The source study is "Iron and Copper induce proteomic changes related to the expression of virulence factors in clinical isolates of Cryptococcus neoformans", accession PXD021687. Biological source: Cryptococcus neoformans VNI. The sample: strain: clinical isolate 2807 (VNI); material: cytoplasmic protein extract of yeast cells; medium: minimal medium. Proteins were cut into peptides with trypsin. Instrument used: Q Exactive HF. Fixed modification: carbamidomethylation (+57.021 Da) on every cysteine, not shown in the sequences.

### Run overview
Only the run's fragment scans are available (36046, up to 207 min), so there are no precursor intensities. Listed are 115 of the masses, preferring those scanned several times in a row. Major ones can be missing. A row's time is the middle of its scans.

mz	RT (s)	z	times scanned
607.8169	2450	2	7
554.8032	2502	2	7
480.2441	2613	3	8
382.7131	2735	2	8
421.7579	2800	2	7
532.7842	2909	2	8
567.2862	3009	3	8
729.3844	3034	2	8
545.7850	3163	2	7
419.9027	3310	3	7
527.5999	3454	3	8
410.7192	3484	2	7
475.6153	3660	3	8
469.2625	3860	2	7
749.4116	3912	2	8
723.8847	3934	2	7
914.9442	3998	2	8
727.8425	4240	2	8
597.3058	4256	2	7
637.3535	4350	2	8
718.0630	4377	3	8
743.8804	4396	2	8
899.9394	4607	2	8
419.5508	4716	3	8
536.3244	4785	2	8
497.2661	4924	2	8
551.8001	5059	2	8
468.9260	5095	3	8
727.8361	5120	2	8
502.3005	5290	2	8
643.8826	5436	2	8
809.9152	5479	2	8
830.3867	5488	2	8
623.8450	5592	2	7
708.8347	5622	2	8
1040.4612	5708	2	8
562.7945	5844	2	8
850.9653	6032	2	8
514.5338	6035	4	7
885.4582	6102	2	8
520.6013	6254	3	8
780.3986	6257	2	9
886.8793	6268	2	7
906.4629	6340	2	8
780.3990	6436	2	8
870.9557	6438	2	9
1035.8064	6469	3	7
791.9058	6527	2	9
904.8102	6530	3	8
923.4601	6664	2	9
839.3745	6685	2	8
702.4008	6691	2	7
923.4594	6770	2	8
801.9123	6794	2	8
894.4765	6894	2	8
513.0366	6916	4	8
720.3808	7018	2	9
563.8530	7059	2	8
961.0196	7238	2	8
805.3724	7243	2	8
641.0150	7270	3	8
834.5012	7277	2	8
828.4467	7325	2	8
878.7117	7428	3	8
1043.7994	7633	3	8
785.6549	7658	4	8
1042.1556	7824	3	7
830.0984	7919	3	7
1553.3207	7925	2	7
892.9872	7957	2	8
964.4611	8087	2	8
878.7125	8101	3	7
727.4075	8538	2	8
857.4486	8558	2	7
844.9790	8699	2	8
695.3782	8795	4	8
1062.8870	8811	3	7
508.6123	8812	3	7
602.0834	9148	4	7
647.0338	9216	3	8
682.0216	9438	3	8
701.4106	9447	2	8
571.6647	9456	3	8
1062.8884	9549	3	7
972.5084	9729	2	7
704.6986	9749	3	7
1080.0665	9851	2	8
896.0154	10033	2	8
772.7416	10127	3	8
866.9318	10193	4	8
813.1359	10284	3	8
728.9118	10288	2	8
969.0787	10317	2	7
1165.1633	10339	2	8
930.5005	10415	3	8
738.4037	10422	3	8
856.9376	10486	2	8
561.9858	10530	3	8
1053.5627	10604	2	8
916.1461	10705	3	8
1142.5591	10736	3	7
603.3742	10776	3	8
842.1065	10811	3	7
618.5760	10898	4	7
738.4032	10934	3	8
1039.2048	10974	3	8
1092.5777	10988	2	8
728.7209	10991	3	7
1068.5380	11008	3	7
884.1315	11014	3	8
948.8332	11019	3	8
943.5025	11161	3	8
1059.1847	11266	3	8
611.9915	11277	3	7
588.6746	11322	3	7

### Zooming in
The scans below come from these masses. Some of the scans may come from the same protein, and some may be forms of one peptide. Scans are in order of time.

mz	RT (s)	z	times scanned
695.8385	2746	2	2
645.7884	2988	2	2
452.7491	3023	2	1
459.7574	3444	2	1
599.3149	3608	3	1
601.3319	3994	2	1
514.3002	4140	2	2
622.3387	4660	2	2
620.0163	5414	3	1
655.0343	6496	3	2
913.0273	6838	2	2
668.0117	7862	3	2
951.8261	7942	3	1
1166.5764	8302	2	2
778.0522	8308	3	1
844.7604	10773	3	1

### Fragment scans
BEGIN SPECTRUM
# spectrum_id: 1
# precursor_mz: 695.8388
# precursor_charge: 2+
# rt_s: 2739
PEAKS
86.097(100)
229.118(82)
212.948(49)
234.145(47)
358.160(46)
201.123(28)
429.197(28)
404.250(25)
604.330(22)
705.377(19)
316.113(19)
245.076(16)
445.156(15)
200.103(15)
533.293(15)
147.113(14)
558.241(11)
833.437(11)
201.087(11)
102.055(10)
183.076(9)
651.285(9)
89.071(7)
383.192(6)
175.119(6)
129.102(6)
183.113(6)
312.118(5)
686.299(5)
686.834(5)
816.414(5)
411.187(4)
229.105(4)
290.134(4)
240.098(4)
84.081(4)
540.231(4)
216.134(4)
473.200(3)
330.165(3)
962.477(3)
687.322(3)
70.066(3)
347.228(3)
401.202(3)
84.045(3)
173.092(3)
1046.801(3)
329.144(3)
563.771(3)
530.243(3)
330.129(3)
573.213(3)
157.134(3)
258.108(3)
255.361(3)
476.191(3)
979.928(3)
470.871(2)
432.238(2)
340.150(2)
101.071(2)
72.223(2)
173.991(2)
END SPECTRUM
Hits:
1. IDEAEQTAEGLSK, 99%
Annotated peaks:
- y1, 147.113
- y2, 234.145
- y3, 347.228
- y4, 404.250
- y5, 533.293
- y6, 604.330
- y7, 705.377
- y8, 833.437
- y9, 962.477
- b2, 229.118
- b3, 358.160
- b4, 429.197
- b5, 558.241
- b6, 686.299
- y1-H2O, 129.102
- y2-H2O, 216.134
- y8-NH3, 816.414
- b3-H2O, 340.150
- b4-H2O, 411.187
- b5-H2O, 540.231
- a2, 201.123
- a3, 330.165
- a4, 401.202
- a5, 530.243
- precursor-H2O²⁺, 686.834
- precursor-NH3²⁺, 687.322
- int TA, 173.092
- int EA-H2O, 183.076
- int EA, 201.087
- int EQ-H2O, 240.098
- int DE, 245.076
- int EQ, 258.108
- int EAE-H2O, 312.118
- int DEA, 316.113
- int AEQ, 329.144
- int EAE, 330.129
- int DEAE, 445.156
- Imm-E-H2O, 84.045
- Imm-K-NH3, 84.081
- Imm-L/I, 86.097
- Imm-Q, 101.071
- Imm-E, 102.055

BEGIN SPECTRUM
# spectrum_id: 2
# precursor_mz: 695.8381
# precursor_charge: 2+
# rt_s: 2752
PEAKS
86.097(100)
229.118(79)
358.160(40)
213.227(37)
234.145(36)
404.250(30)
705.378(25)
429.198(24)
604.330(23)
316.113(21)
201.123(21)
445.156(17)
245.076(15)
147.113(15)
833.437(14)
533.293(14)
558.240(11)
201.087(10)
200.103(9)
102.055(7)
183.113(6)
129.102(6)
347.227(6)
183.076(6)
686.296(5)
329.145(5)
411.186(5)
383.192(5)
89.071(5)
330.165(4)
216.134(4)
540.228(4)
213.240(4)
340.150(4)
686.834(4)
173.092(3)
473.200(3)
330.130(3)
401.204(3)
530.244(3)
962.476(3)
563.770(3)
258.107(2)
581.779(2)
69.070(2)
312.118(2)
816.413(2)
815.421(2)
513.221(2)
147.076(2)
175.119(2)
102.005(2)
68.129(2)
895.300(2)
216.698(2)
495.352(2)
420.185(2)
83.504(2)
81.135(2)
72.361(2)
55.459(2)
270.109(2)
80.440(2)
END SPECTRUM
The same precursor as scan 1 and at about the same time. Shared peaks include scan 1's y2, y3, y4, y5, y6, y7, y8 and y9.
Hits:
1. IDEAEQTAEGLSK, 99%
Annotated peaks:
- y1, 147.113
- y2, 234.145
- y3, 347.227
- y4, 404.250
- y5, 533.293
- y6, 604.330
- y7, 705.378
- y8, 833.437
- y9, 962.476
- y11²⁺, 581.779
- b2, 229.118
- b3, 358.160
- b4, 429.198
- b5, 558.240
- b6, 686.296
- y1-H2O, 129.102
- y2-H2O, 216.134
- y8-H2O, 815.421
- y8-NH3, 816.413
- b3-H2O, 340.150
- b4-H2O, 411.186
- b5-H2O, 540.228
- a2, 201.123
- a3, 330.165
- a4, 401.204
- a5, 530.244
- precursor-H2O²⁺, 686.834
- int TA, 173.092
- int EA-H2O, 183.076
- int EA, 201.087
- int DE, 245.076
- int EQ, 258.107
- int EAE-H2O, 312.118
- int DEA, 316.113
- int AEQ, 329.145
- int EAE, 330.130
- int DEAE, 445.156
- Imm-L/I, 86.097
- Imm-E, 102.055

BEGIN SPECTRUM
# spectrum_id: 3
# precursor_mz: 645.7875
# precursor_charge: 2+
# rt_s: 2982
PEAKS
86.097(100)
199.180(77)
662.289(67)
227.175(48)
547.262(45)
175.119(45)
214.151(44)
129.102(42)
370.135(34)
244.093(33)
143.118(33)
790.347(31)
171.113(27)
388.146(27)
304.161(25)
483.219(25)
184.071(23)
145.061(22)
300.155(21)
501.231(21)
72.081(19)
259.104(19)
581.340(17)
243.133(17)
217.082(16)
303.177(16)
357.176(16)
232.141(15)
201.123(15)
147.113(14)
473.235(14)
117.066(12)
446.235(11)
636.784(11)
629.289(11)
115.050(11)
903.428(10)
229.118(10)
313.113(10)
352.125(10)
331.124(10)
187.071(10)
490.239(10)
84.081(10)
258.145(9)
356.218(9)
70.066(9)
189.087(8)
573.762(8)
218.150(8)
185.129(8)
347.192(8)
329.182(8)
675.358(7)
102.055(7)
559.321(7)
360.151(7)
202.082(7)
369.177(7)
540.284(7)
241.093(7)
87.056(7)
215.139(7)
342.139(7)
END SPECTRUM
Hits:
1. GSGGELQDGWER, 99%
Annotated peaks:
- y1, 175.119
- y2, 304.161
- y3, 490.239
- y4, 547.262
- y5, 662.289
- y6, 790.347
- y7, 903.428
- y10²⁺, 573.762
- b2, 145.061
- b3, 202.082
- b4, 259.104
- b5, 388.146
- b6, 501.231
- b7, 629.289
- b3-H2O, 184.071
- b4-H2O, 241.093
- b5-H2O, 370.135
- b6-H2O, 483.219
- a2, 117.066
- a5, 360.151
- a6, 473.235
- precursor-H2O²⁺, 636.784
- int GG-CO, 87.056
- int GG, 115.050
- int GE, 187.071
- int EL-CO, 215.139
- int EL, 243.133
- int QD, 244.093
- int GEL, 300.155
- int SGGE, 331.124
- int LQD, 357.176
- Imm-L/I, 86.097
- Imm-E, 102.055

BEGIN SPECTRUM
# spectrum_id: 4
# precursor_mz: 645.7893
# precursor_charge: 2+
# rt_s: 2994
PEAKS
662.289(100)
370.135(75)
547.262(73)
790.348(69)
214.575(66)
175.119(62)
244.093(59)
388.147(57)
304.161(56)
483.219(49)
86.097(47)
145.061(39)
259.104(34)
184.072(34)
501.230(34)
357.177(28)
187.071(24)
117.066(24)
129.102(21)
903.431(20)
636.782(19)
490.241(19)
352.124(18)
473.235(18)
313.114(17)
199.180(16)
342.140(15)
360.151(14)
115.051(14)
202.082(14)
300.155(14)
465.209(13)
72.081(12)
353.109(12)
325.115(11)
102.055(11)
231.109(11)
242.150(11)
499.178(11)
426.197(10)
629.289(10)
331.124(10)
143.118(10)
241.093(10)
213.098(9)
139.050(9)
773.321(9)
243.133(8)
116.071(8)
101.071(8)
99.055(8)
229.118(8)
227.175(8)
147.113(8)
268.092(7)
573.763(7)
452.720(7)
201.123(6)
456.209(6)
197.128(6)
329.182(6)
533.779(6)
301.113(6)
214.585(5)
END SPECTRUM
The same precursor as scan 3 and at about the same time. Recurring here: that scan's y1, y2, y3, y4, y5, y6, y7 and y10²⁺.
Hits:
1. GSGGELQDGWER, 99%
Annotated peaks:
- y1, 175.119
- y2, 304.161
- y3, 490.241
- y4, 547.262
- y5, 662.289
- y6, 790.348
- y7, 903.431
- y10²⁺, 573.763
- b2, 145.061
- b3, 202.082
- b4, 259.104
- b5, 388.147
- b6, 501.230
- b7, 629.289
- y6-NH3, 773.321
- b3-H2O, 184.072
- b4-H2O, 241.093
- b5-H2O, 370.135
- b6-H2O, 483.219
- a2, 117.066
- a4, 231.109
- a5, 360.151
- a6, 473.235
- precursor-H2O²⁺, 636.782
- int GG, 115.051
- int GE, 187.071
- int LQ, 242.150
- int EL, 243.133
- int QD, 244.093
- int GEL, 300.155
- int QDG, 301.113
- int SGGE, 331.124
- int LQD, 357.177
- Imm-L/I, 86.097
- Imm-Q, 101.071
- Imm-E, 102.055

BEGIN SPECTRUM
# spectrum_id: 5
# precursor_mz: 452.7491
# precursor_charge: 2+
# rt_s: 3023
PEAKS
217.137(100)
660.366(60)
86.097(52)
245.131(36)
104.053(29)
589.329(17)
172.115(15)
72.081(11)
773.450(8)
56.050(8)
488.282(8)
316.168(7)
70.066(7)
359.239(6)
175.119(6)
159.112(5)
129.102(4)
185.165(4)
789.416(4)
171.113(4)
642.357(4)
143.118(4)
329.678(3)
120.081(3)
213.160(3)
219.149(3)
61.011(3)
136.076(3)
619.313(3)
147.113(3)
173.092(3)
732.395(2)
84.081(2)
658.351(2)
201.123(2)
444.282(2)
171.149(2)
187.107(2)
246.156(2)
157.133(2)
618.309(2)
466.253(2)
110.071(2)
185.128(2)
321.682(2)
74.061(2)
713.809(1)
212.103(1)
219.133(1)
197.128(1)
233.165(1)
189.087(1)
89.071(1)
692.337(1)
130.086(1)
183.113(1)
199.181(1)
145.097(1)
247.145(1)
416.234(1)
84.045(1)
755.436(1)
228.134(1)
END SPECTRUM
Hits:
1. MLATELAR, 99%
Annotated peaks:
- y1, 175.119
- y2, 246.156
- y3, 359.239
- y4, 488.282
- y5, 589.329
- y6, 660.366
- y7, 773.450
- b2, 245.131
- b3, 316.168
- y6-H2O, 642.357
- y6-H2O²⁺, 321.682
- y7-H2O, 755.436
- a2, 217.137
- int AT-CO, 145.097
- int LA-CO, 157.133
- int AT, 173.092
- int LA, 185.128
- Imm-T, 74.061
- Imm-E-H2O, 84.045
- Imm-L/I, 86.097
- Imm-M, 104.053

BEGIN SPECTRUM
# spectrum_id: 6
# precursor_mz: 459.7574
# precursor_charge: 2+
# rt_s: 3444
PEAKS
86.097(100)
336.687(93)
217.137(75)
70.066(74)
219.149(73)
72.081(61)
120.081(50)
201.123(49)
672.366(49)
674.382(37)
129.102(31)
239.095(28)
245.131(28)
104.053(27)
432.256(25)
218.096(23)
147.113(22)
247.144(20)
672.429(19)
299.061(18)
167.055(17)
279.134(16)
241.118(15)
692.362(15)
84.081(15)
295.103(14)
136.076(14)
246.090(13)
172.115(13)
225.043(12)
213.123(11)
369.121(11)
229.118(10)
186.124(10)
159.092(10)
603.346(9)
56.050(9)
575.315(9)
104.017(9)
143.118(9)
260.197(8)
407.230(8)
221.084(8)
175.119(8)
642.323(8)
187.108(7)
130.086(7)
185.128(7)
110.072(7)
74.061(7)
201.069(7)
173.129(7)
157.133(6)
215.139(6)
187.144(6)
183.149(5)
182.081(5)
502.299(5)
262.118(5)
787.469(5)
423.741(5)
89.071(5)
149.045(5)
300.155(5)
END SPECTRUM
Compared with scan 5, this peptide measures about 14.02 Da heavier. Recurring here: scan 5's b2 and y1. Moved by the same mass: that scan's y4 to 502.299, y5 to 603.346, y6 to 674.382, y7 to 787.469.
Hits:
1. MLATE(me)LAR, 70%
2. LMAQSAGLK, 5%
Different peptides fit this precursor.
Annotated peaks under the best match:
- y1, 175.119
- y4, 502.299
- y5, 603.346
- y6, 674.382
- y7, 787.469
- b2, 245.131
- a2, 217.137
- Imm-T, 74.061
- Imm-L/I, 86.097
- Imm-M, 104.053

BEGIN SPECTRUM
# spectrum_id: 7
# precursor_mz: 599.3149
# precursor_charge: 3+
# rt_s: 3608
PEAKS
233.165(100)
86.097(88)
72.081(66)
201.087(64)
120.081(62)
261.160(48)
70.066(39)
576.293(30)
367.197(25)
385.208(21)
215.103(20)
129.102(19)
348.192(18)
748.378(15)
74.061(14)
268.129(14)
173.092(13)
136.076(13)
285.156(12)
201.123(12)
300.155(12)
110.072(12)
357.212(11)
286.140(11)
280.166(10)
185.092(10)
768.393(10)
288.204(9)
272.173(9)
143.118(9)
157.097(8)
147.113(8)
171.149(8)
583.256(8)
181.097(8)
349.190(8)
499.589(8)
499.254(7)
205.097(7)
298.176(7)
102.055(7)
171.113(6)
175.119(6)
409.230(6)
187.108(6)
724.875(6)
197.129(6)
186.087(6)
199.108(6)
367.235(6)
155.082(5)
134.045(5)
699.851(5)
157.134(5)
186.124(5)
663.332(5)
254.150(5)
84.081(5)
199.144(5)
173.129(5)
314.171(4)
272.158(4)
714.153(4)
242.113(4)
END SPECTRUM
Hits:
1. FISPTVPSTTGAEVHPR, 90%
Annotated peaks:
- y1, 175.119
- y2, 272.173
- y3, 409.230
- y11²⁺, 576.293
- y14²⁺, 724.875
- y15²⁺, 768.393
- b2, 261.160
- b3, 348.192
- y7-NH3, 748.378
- a2, 233.165
- int SP-CO, 157.097
- int PT-CO, 171.113
- int AE-CO, 173.092
- int IS-CO, 173.129
- int PT-H2O, 181.097
- int SP, 185.092
- int VP, 197.129
- int PT, 199.108
- int AE, 201.087
- int IS, 201.123
- int SPT-H2O, 268.129
- int ISP-H2O, 280.166
- int SPT, 286.140
- int ISP, 298.176
- int AEV, 300.155
- int SPTV, 385.208
- Imm-P, 70.066
- Imm-V, 72.081
- Imm-T, 74.061
- Imm-L/I, 86.097
- Imm-E, 102.055
- Imm-H, 110.072
- Imm-F, 120.081

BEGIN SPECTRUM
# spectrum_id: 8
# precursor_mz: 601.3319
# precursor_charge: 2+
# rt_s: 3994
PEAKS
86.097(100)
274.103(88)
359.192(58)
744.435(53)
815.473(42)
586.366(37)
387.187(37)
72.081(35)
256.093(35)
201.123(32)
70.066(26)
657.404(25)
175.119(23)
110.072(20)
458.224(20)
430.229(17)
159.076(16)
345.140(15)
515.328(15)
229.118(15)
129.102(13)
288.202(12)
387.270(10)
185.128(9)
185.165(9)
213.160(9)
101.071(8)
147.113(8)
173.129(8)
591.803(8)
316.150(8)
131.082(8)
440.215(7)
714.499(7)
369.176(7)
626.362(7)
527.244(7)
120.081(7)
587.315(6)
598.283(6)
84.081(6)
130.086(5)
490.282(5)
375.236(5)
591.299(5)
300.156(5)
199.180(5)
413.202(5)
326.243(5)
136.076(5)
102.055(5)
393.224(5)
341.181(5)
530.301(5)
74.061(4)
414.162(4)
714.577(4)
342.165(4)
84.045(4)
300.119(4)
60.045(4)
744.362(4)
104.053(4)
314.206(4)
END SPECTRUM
Hits:
1. ASDIASAAQVLR, 99%
Annotated peaks:
- y1, 175.119
- y2, 288.202
- y3, 387.270
- y4, 515.328
- y5, 586.366
- y6, 657.404
- y7, 744.435
- y8, 815.473
- b2, 159.076
- b3, 274.103
- b4, 387.187
- b5, 458.224
- b3-H2O, 256.093
- b4-H2O, 369.176
- b5-H2O, 440.215
- b6-H2O, 527.244
- b7-H2O, 598.283
- a2, 131.082
- a4, 359.192
- a5, 430.229
- int IA, 185.128
- int VL-CO, 185.165
- int DI-CO, 201.123
- int VL, 213.160
- int DI, 229.118
- int DIA, 300.156
- int SDI, 316.150
- Imm-S, 60.045
- Imm-V, 72.081
- Imm-Q-NH3, 84.045
- Imm-L/I, 86.097
- Imm-Q, 101.071

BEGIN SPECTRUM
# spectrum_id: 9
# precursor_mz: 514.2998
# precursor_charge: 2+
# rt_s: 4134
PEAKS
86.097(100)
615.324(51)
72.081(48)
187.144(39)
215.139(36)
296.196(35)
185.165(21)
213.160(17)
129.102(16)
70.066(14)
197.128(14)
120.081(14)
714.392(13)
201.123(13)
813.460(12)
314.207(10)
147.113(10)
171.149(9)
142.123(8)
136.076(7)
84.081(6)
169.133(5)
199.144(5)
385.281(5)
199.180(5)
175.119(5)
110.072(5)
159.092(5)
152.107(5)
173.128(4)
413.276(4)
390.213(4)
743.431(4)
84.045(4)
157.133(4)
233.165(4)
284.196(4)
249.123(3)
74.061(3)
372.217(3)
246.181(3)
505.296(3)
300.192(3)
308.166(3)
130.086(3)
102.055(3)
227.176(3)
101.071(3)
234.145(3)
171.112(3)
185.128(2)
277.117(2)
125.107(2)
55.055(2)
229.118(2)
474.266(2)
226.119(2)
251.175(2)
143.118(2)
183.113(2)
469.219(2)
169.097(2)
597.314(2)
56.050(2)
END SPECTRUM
Hits:
1. LTVVPQGWK, 99%
Annotated peaks:
- y1, 147.113
- y3, 390.213
- y5, 615.324
- y5²⁺, 308.166
- y6, 714.392
- y7, 813.460
- b2, 215.139
- b3, 314.207
- b4, 413.276
- y1-H2O, 129.102
- y1-NH3, 130.086
- b2-H2O, 197.128
- b3-H2O, 296.196
- a2, 187.144
- a4, 385.281
- precursor-H2O²⁺, 505.296
- int VV-CO, 171.149
- int TV-CO, 173.128
- int TV-H2O, 183.113
- int VV, 199.144
- int TV, 201.123
- int PQ, 226.119
- int TVV, 300.192
- int PQGW, 469.219
- Imm-P, 70.066
- Imm-V, 72.081
- Imm-T, 74.061
- Imm-Q-NH3, 84.045
- Imm-K-NH3, 84.081
- Imm-L/I, 86.097
- Imm-Q, 101.071
- Imm-W, 159.092

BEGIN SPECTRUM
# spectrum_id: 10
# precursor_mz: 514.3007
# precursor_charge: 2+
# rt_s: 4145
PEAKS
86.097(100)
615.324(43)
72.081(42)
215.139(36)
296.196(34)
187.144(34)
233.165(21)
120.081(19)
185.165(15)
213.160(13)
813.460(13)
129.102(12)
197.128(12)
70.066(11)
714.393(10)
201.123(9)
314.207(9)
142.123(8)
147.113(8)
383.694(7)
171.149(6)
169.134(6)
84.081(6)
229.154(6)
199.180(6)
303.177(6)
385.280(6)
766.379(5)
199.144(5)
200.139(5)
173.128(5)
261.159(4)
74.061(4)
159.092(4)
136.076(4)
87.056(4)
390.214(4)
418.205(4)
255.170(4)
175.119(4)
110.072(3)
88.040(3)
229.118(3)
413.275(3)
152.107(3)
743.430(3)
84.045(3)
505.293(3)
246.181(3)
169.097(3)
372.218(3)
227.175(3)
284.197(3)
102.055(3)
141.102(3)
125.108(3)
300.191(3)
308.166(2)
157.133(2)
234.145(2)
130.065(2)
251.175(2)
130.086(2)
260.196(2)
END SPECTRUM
The same precursor as scan 9 and at about the same time. Recurring here: that scan's b3, b4, y1, y3, y5, y5²⁺, y6 and y7.
Hits:
1. LTVVPQGWK, 99%
Annotated peaks:
- y1, 147.113
- y3, 390.214
- y5, 615.324
- y5²⁺, 308.166
- y6, 714.393
- y7, 813.460
- b2, 215.139
- b3, 314.207
- b4, 413.275
- y1-H2O, 129.102
- y1-NH3, 130.086
- b2-H2O, 197.128
- b3-H2O, 296.196
- a2, 187.144
- a4, 385.280
- precursor-H2O²⁺, 505.293
- int VV-CO, 171.149
- int TV-CO, 173.128
- int VV, 199.144
- int TV, 201.123
- int TVV, 300.191
- Imm-P, 70.066
- Imm-V, 72.081
- Imm-T, 74.061
- Imm-Q-NH3, 84.045
- Imm-K-NH3, 84.081
- Imm-L/I, 86.097
- Imm-W, 159.092

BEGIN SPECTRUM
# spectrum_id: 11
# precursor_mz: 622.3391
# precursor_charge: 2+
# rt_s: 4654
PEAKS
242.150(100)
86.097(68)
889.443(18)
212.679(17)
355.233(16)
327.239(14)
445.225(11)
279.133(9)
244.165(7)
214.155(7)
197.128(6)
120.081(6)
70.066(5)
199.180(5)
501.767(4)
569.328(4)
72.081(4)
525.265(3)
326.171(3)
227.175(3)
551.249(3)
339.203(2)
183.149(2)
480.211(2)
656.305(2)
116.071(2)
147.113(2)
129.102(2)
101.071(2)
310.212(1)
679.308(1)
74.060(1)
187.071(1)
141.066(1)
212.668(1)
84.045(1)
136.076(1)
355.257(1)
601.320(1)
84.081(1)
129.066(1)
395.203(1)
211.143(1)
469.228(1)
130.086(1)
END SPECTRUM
Hits:
1. GAIIPLQADMSK, 99%
Annotated peaks:
- y1, 147.113
- y4, 480.211
- y5, 551.249
- y6, 679.308
- y8, 889.443
- y8²⁺, 445.225
- y9²⁺, 501.767
- b2, 129.066
- b3, 242.150
- b4, 355.233
- y1-H2O, 129.102
- y1-NH3, 130.086
- a2, 101.071
- a3, 214.155
- a4, 327.239
- int IP-CO, 183.149
- int AD, 187.071
- int II-CO, 199.180
- int IP, 211.143
- int II, 227.175
- int PLQ, 339.203
- int PLQAD, 525.265
- int PLQADM, 656.305
- Imm-P, 70.066
- Imm-Q-NH3, 84.045
- Imm-K-NH3, 84.081
- Imm-L/I, 86.097

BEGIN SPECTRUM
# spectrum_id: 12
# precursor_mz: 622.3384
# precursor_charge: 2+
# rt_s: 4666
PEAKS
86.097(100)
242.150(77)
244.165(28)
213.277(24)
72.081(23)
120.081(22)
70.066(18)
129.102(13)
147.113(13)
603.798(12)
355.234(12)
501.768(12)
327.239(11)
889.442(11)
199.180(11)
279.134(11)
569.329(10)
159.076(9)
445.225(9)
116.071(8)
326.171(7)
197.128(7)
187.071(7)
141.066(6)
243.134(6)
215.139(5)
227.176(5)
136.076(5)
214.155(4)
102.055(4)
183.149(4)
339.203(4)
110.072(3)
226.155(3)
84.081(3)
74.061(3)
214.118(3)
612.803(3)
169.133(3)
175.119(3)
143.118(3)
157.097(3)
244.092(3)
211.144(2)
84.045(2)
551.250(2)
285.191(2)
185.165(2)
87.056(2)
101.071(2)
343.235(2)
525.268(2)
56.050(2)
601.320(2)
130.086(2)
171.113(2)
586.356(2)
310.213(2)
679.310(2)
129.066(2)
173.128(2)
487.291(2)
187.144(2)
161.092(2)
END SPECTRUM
Same precursor as scan 11 and at about the same time. Recurring here: that scan's b3, b4, y1, y5, y6, y8, y8²⁺ and y9²⁺.
Hits:
1. GAIIPLQADMSK, 99%
Annotated peaks:
- y1, 147.113
- y5, 551.250
- y6, 679.310
- y8, 889.442
- y8²⁺, 445.225
- y9²⁺, 501.768
- b2, 129.066
- b3, 242.150
- b4, 355.234
- y1-H2O, 129.102
- y1-NH3, 130.086
- a2, 101.071
- a3, 214.155
- a4, 327.239
- int AD-CO, 159.076
- int IP-CO, 183.149
- int AD, 187.071
- int II-CO, 199.180
- int IP, 211.144
- int II, 227.176
- int PLQ, 339.203
- int PLQAD, 525.268
- Imm-P, 70.066
- Imm-Q-NH3, 84.045
- Imm-K-NH3, 84.081
- Imm-L/I, 86.097

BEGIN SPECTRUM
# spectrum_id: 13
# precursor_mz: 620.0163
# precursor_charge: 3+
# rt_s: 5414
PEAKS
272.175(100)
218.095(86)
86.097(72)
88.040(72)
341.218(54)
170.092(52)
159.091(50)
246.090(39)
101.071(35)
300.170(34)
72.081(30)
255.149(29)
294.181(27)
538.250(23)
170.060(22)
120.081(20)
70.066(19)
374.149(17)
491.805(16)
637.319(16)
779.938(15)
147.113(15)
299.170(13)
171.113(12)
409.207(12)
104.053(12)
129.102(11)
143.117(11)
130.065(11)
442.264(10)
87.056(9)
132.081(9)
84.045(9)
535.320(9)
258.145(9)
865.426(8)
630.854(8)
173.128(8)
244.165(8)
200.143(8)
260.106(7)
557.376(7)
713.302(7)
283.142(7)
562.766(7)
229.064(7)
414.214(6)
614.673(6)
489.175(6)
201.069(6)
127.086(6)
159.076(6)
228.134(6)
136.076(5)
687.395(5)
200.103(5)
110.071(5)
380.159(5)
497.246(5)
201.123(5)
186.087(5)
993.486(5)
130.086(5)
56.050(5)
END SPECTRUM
Hits:
1. WLNALINNHGVAITPPK, 99%
Annotated peaks:
- y1, 147.113
- y2, 244.165
- y3, 341.218
- y3²⁺, 171.113
- y4, 442.264
- y12²⁺, 630.854
- y13²⁺, 687.395
- y15²⁺, 779.938
- b2, 300.170
- b3, 414.214
- y1-H2O, 129.102
- y1-NH3, 130.086
- a2, 272.175
- int GVA, 228.134
- int LNA, 299.170
- Imm-P, 70.066
- Imm-V, 72.081
- Imm-L/I, 86.097
- Imm-N, 87.056
- Imm-H, 110.071
- Imm-W, 159.091

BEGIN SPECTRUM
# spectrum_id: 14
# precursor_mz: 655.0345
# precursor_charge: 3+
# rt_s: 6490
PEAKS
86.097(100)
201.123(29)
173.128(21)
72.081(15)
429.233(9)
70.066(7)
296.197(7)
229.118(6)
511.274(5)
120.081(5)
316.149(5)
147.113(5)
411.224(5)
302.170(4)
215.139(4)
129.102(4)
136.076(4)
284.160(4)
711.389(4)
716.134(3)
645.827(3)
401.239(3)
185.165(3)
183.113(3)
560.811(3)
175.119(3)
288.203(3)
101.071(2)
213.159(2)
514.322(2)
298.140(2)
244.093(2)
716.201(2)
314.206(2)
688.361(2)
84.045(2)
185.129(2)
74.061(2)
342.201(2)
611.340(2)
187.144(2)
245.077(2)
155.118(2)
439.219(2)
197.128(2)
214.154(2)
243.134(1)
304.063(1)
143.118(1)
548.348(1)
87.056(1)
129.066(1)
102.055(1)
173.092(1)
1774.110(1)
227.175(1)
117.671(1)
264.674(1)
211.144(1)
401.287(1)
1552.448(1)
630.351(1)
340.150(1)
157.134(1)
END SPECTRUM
Hits:
1. LSLDLSTLVPHVSGPNSVK, 90%
Annotated peaks:
- y1, 147.113
- y1²⁺, 74.061
- y7, 688.361
- y10²⁺, 511.274
- y11²⁺, 560.811
- y14²⁺, 711.389
- b2, 201.123
- b3, 314.206
- b4, 429.233
- y1-H2O, 129.102
- b2-H2O, 183.113
- b3-H2O, 296.197
- b4-H2O, 411.224
- b6-H2O, 611.340
- a2, 173.128
- a4, 401.239
- int LV-CO, 185.165
- int TL-CO, 187.144
- int VP, 197.128
- int LV, 213.159
- int TL, 215.139
- int LD, 229.118
- int LST-H2O, 284.160
- int SLD-H2O, 298.140
- int LST, 302.170
- int SLD, 316.149
- int LDL, 342.201
- Imm-P, 70.066
- Imm-V, 72.081
- Imm-L/I, 86.097
- Imm-N, 87.056

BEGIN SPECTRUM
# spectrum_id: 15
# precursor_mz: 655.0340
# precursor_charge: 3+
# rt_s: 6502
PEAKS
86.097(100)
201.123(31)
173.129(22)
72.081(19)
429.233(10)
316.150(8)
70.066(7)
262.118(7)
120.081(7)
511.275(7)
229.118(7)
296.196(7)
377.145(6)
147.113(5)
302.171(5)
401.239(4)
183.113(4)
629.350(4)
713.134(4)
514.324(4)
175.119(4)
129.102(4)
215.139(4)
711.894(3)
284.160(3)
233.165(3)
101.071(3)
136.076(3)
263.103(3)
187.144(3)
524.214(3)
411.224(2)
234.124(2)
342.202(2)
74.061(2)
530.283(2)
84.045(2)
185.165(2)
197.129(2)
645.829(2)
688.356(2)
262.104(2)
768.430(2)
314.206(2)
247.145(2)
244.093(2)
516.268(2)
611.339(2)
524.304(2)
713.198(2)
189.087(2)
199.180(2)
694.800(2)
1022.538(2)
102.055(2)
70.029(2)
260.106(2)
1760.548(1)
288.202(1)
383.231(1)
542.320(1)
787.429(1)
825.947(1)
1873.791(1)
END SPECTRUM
Same precursor as scan 14 and at about the same time. Recurring here: scan 14's b2, b3, b4, y1, y1²⁺, y7 and y10²⁺.
Hits:
1. LSLDLSTLVPHVSGPNSVK, 99%
Annotated peaks:
- y1, 147.113
- y1²⁺, 74.061
- y7, 688.356
- y8, 787.429
- y10²⁺, 511.275
- b2, 201.123
- b3, 314.206
- b4, 429.233
- b5, 542.320
- b6, 629.350
- y1-H2O, 129.102
- b2-H2O, 183.113
- b3-H2O, 296.196
- b4-H2O, 411.224
- b5-H2O, 524.304
- b6-H2O, 611.339
- a2, 173.129
- a4, 401.239
- a5, 514.324
- int TL-CO, 187.144
- int ST, 189.087
- int VP, 197.129
- int TL, 215.139
- int LD, 229.118
- int LST-H2O, 284.160
- int LST, 302.171
- int SLD, 316.150
- int LDL, 342.202
- Imm-P, 70.066
- Imm-V, 72.081
- Imm-L/I, 86.097

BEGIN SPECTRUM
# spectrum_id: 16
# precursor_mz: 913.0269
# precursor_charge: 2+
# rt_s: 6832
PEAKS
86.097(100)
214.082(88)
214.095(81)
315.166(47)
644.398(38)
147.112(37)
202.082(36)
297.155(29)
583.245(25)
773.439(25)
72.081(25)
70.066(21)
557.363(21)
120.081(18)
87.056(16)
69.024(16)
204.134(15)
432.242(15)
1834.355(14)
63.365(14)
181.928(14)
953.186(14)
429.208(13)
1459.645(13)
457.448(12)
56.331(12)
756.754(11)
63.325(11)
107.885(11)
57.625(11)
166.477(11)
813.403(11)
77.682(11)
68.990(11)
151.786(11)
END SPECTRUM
Hits:
1. NSINNGLILIESPSLIK, 90%
Annotated peaks:
- y1, 147.112
- y5, 557.363
- y6, 644.398
- y7, 773.439
- b2, 202.082
- b3, 315.166
- b4, 429.208
- b3-H2O, 297.155
- b6-NH3, 583.245
- a1, 87.056
- Imm-P, 70.066
- Imm-L/I, 86.097

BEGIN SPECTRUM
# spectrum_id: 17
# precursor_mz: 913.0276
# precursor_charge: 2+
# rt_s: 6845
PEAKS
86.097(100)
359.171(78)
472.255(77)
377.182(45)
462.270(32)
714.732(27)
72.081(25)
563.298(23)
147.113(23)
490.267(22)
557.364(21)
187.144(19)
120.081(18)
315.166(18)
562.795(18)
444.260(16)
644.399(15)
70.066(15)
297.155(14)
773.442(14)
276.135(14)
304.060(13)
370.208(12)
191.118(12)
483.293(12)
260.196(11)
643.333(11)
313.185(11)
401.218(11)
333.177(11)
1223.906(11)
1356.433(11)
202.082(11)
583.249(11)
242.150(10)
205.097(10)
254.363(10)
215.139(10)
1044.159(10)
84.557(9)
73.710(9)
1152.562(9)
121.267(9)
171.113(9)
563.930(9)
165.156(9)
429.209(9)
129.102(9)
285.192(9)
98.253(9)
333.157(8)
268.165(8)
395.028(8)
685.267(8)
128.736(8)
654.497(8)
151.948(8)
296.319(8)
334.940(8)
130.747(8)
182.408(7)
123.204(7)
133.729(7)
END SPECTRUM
Same precursor as scan 16 and at about the same time. The peaks in common include scan 16's b2, b3, b4, y1, y5, y6 and y7.
Hits:
1. NSINNGLILIESPSLIK, 99%
Annotated peaks:
- y1, 147.113
- y2, 260.196
- y5, 557.364
- y6, 644.399
- y7, 773.442
- b2, 202.082
- b3, 315.166
- b4, 429.209
- y1-H2O, 129.102
- b3-H2O, 297.155
- b6-NH3, 583.249
- Imm-P, 70.066
- Imm-L/I, 86.097
Probably co-isolated: GFATIPLPGIDVPFHSR (2+, m/z 912.49): b2 205.097, b3 276.135, b4 377.182, b5 490.267, y5 643.333

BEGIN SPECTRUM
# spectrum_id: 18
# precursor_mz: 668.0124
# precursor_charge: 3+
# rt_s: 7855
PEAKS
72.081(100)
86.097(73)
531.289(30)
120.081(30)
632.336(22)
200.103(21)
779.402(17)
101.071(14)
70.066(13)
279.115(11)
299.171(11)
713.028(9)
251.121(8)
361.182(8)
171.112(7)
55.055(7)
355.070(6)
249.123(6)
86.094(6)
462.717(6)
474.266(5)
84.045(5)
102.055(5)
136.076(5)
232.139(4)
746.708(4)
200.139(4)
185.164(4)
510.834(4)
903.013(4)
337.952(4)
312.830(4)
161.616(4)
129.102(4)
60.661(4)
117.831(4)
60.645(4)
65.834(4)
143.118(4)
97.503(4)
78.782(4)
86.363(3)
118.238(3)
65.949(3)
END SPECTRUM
Hits: no confident match

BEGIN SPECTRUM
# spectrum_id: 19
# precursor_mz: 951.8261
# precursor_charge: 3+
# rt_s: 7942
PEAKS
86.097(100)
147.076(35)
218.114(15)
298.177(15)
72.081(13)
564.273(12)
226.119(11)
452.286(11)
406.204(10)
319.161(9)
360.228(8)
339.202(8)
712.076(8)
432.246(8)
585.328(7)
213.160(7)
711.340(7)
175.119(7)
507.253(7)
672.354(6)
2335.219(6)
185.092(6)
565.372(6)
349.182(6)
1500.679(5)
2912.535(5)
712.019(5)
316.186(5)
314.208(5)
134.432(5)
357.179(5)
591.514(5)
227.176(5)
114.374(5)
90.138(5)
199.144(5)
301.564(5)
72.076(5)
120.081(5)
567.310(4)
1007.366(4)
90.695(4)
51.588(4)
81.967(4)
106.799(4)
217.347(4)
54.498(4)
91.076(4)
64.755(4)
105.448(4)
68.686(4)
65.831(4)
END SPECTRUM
Hits:
1. TTLPTASSPSTLPGAILLSGYNFGTGSSR, 90%
Annotated peaks:
- y1, 175.119
- y3, 349.182
- y4, 406.204
- y5, 507.253
- y6, 564.273
- y7, 711.340
- b3, 316.186
- b6, 585.328
- b7, 672.354
- b2-H2O, 185.092
- b3-H2O, 298.177
- b6-H2O, 567.310
- int PGA, 226.119
- int IL, 227.176
- int LLS, 314.208
- int LPGA, 339.202
- int PTAS, 357.179
- int PGAIL, 452.286
- int PGAILL, 565.372
- Imm-L/I, 86.097
- Imm-F, 120.081

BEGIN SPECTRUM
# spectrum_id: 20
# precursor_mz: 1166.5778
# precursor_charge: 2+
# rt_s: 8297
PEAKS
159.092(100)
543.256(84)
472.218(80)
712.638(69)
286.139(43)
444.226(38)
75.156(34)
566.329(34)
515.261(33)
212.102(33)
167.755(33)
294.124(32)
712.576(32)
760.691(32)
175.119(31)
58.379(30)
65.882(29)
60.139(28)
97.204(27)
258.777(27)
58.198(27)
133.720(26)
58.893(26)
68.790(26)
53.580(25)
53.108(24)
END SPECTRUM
Hits:
1. DVAWAPNIGLPGMYIASASQDR, 60%
Annotated peaks:
- y1, 175.119
- b3, 286.139
- b4, 472.218
- b5, 543.256
- a4, 444.226
- a5, 515.261
- Imm-W, 159.092

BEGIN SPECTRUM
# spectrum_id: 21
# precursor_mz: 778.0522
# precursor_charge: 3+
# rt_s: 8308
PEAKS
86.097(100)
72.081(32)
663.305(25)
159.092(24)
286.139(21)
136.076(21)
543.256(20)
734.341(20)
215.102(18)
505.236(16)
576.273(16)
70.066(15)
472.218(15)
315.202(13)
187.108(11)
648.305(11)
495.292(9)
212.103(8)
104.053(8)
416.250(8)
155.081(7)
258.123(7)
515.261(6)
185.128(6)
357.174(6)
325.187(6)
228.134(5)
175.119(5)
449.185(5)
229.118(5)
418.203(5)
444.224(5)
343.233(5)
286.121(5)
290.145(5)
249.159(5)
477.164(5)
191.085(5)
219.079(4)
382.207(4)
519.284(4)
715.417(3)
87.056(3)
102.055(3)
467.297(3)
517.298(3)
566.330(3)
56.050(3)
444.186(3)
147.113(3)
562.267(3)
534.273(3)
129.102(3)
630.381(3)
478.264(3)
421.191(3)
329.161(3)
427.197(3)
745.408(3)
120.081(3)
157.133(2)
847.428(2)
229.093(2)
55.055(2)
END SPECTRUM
Hits:
1. DVAWAPNIGLPGMYIASASQDR, 99%
Annotated peaks:
- y1, 175.119
- y2, 290.145
- y3, 418.203
- y4, 505.236
- y5, 576.273
- y6, 663.305
- y7, 734.341
- y8, 847.428
- y12²⁺, 648.305
- b2, 215.102
- b3, 286.139
- b4, 472.218
- b5, 543.256
- y10-H2O²⁺, 562.267
- a2, 187.108
- a4, 444.224
- a5, 515.261
- int PG, 155.081
- int PN, 212.103
- int NI, 228.134
- int AW, 258.123
- int PGM, 286.121
- int PNI, 325.187
- int AWA, 329.161
- int PNIG, 382.207
- int PGMY, 449.185
- int PNIGL, 495.292
- Imm-P, 70.066
- Imm-V, 72.081
- Imm-L/I, 86.097
- Imm-N, 87.056
- Imm-M, 104.053
- Imm-Y, 136.076
- Imm-W, 159.092
Probably co-isolated: LAENPNVSVLLVEAGVNNPSEITDITTPAK (4+, m/z 777.16): y1 147.113, b2 185.128, y3 315.202, y4 416.250, y5 517.298, y6 630.381, y7 745.408

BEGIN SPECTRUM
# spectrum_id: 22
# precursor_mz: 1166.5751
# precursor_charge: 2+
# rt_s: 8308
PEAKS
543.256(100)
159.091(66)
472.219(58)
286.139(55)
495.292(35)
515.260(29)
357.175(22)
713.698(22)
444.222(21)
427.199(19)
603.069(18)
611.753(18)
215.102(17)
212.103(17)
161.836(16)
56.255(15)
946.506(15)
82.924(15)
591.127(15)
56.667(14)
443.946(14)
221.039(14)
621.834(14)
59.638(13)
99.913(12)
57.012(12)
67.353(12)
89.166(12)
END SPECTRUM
The same neutral mass as scan 21, in a different charge state and at about the same time. The peaks in common include that scan's b2, b3, b4 and b5.
Hits:
1. DVAWAPNIGLPGMYIASASQDR, 60%
Annotated peaks:
- b2, 215.102
- b3, 286.139
- b4, 472.219
- b5, 543.256
- a4, 444.222
- a5, 515.260
- int PN, 212.103
- int PNIGL, 495.292
- Imm-W, 159.091

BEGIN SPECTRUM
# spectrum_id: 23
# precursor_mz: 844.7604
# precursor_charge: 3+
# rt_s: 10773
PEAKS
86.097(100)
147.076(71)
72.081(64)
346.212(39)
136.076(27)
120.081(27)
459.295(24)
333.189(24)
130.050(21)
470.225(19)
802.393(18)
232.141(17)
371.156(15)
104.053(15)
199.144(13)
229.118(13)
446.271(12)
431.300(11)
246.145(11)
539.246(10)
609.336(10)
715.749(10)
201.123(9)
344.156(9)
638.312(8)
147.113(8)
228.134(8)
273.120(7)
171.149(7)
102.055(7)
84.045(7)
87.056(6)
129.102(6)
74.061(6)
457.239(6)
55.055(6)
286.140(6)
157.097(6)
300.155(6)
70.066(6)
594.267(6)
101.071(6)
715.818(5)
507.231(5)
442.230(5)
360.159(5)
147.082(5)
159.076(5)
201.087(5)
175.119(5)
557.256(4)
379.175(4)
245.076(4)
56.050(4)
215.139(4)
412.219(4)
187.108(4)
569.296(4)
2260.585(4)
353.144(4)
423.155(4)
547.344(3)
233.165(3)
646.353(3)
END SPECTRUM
Hits:
1. TGNAIDYAQTVFSLLSNQYITGR, 90%
Annotated peaks:
- y1, 175.119
- y2, 232.141
- y3, 333.189
- y4, 446.271
- y5, 609.336
- b2, 159.076
- b3, 273.120
- b4, 344.156
- b5, 457.239
- a1, 74.061
- int AID, 300.155
- Imm-V, 72.081
- Imm-Q-NH3, 84.045
- Imm-L/I, 86.097
- Imm-N, 87.056
- Imm-Q, 101.071
- Imm-F, 120.081
- Imm-Y, 136.076

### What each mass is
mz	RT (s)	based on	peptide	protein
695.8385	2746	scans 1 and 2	IDEAEQTAEGLSK	Short-chain dehydrogenase (J9VKJ7)
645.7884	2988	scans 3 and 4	GSGGELQDGWER	Protein transport protein SEC13 (J9VU63)
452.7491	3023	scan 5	MLATELAR	Short-chain dehydrogenase (J9VKJ7)
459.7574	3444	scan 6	MLATE(me)LAR (uncertain)	Short-chain dehydrogenase (J9VKJ7), if the peptide is right
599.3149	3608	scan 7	FISPTVPSTTGAEVHPR	Homoaconitase, mitochondrial (J9VIU5)
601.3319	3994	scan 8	ASDIASAAQVLR	Homoaconitase, mitochondrial (J9VIU5)
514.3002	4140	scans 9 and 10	LTVVPQGWK	Homoaconitase, mitochondrial (J9VIU5)
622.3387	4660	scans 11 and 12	GAIIPLQADMSK	Short-chain dehydrogenase (J9VKJ7)
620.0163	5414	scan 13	WLNALINNHGVAITPPK	Short-chain dehydrogenase (J9VKJ7)
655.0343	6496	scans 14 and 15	LSLDLSTLVPHVSGPNSVK	Homoaconitase, mitochondrial (J9VIU5)
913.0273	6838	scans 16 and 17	NSINNGLILIESPSLIK	Homoaconitase, mitochondrial (J9VIU5)
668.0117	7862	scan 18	not assigned	-
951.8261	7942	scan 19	TTLPTASSPSTLPGAILLSGYNFGTGSSR	Homoaconitase, mitochondrial (J9VIU5)
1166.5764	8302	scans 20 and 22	DVAWAPNIGLPGMYIASASQDR (uncertain)	Protein transport protein SEC13 (J9VU63), if the peptide is right
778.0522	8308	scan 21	DVAWAPNIGLPGMYIASASQDR	Protein transport protein SEC13 (J9VU63)
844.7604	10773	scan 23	TGNAIDYAQTVFSLLSNQYITGR	Short-chain dehydrogenase (J9VKJ7)

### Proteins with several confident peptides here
- Scans 1, 2, 5, 11, 12, 13 and 23: 5 peptides of Short-chain dehydrogenase (CNAG_02751, J9VKJ7). These scans cover residues 79-90, 107-136, 217-224 and 268-290 of its 303 residues. Scan 6 may belong here too.
- Scans 3, 4 and 21: 2 peptides of Protein transport protein SEC13 (CNAG_04194, J9VU63). These scans cover residues 100-111 and 236-257 of its 332 residues. Scans 20 and 22 may belong here too.
- Scans 7, 8, 9, 10, 14, 15, 16, 17 and 19: 6 peptides of Homoaconitase, mitochondrial (CNAG_02565, J9VIU5). These scans cover residues 279-295, 321-339, 367-378, 580-608, 635-651 and 672-680 of its 728 residues.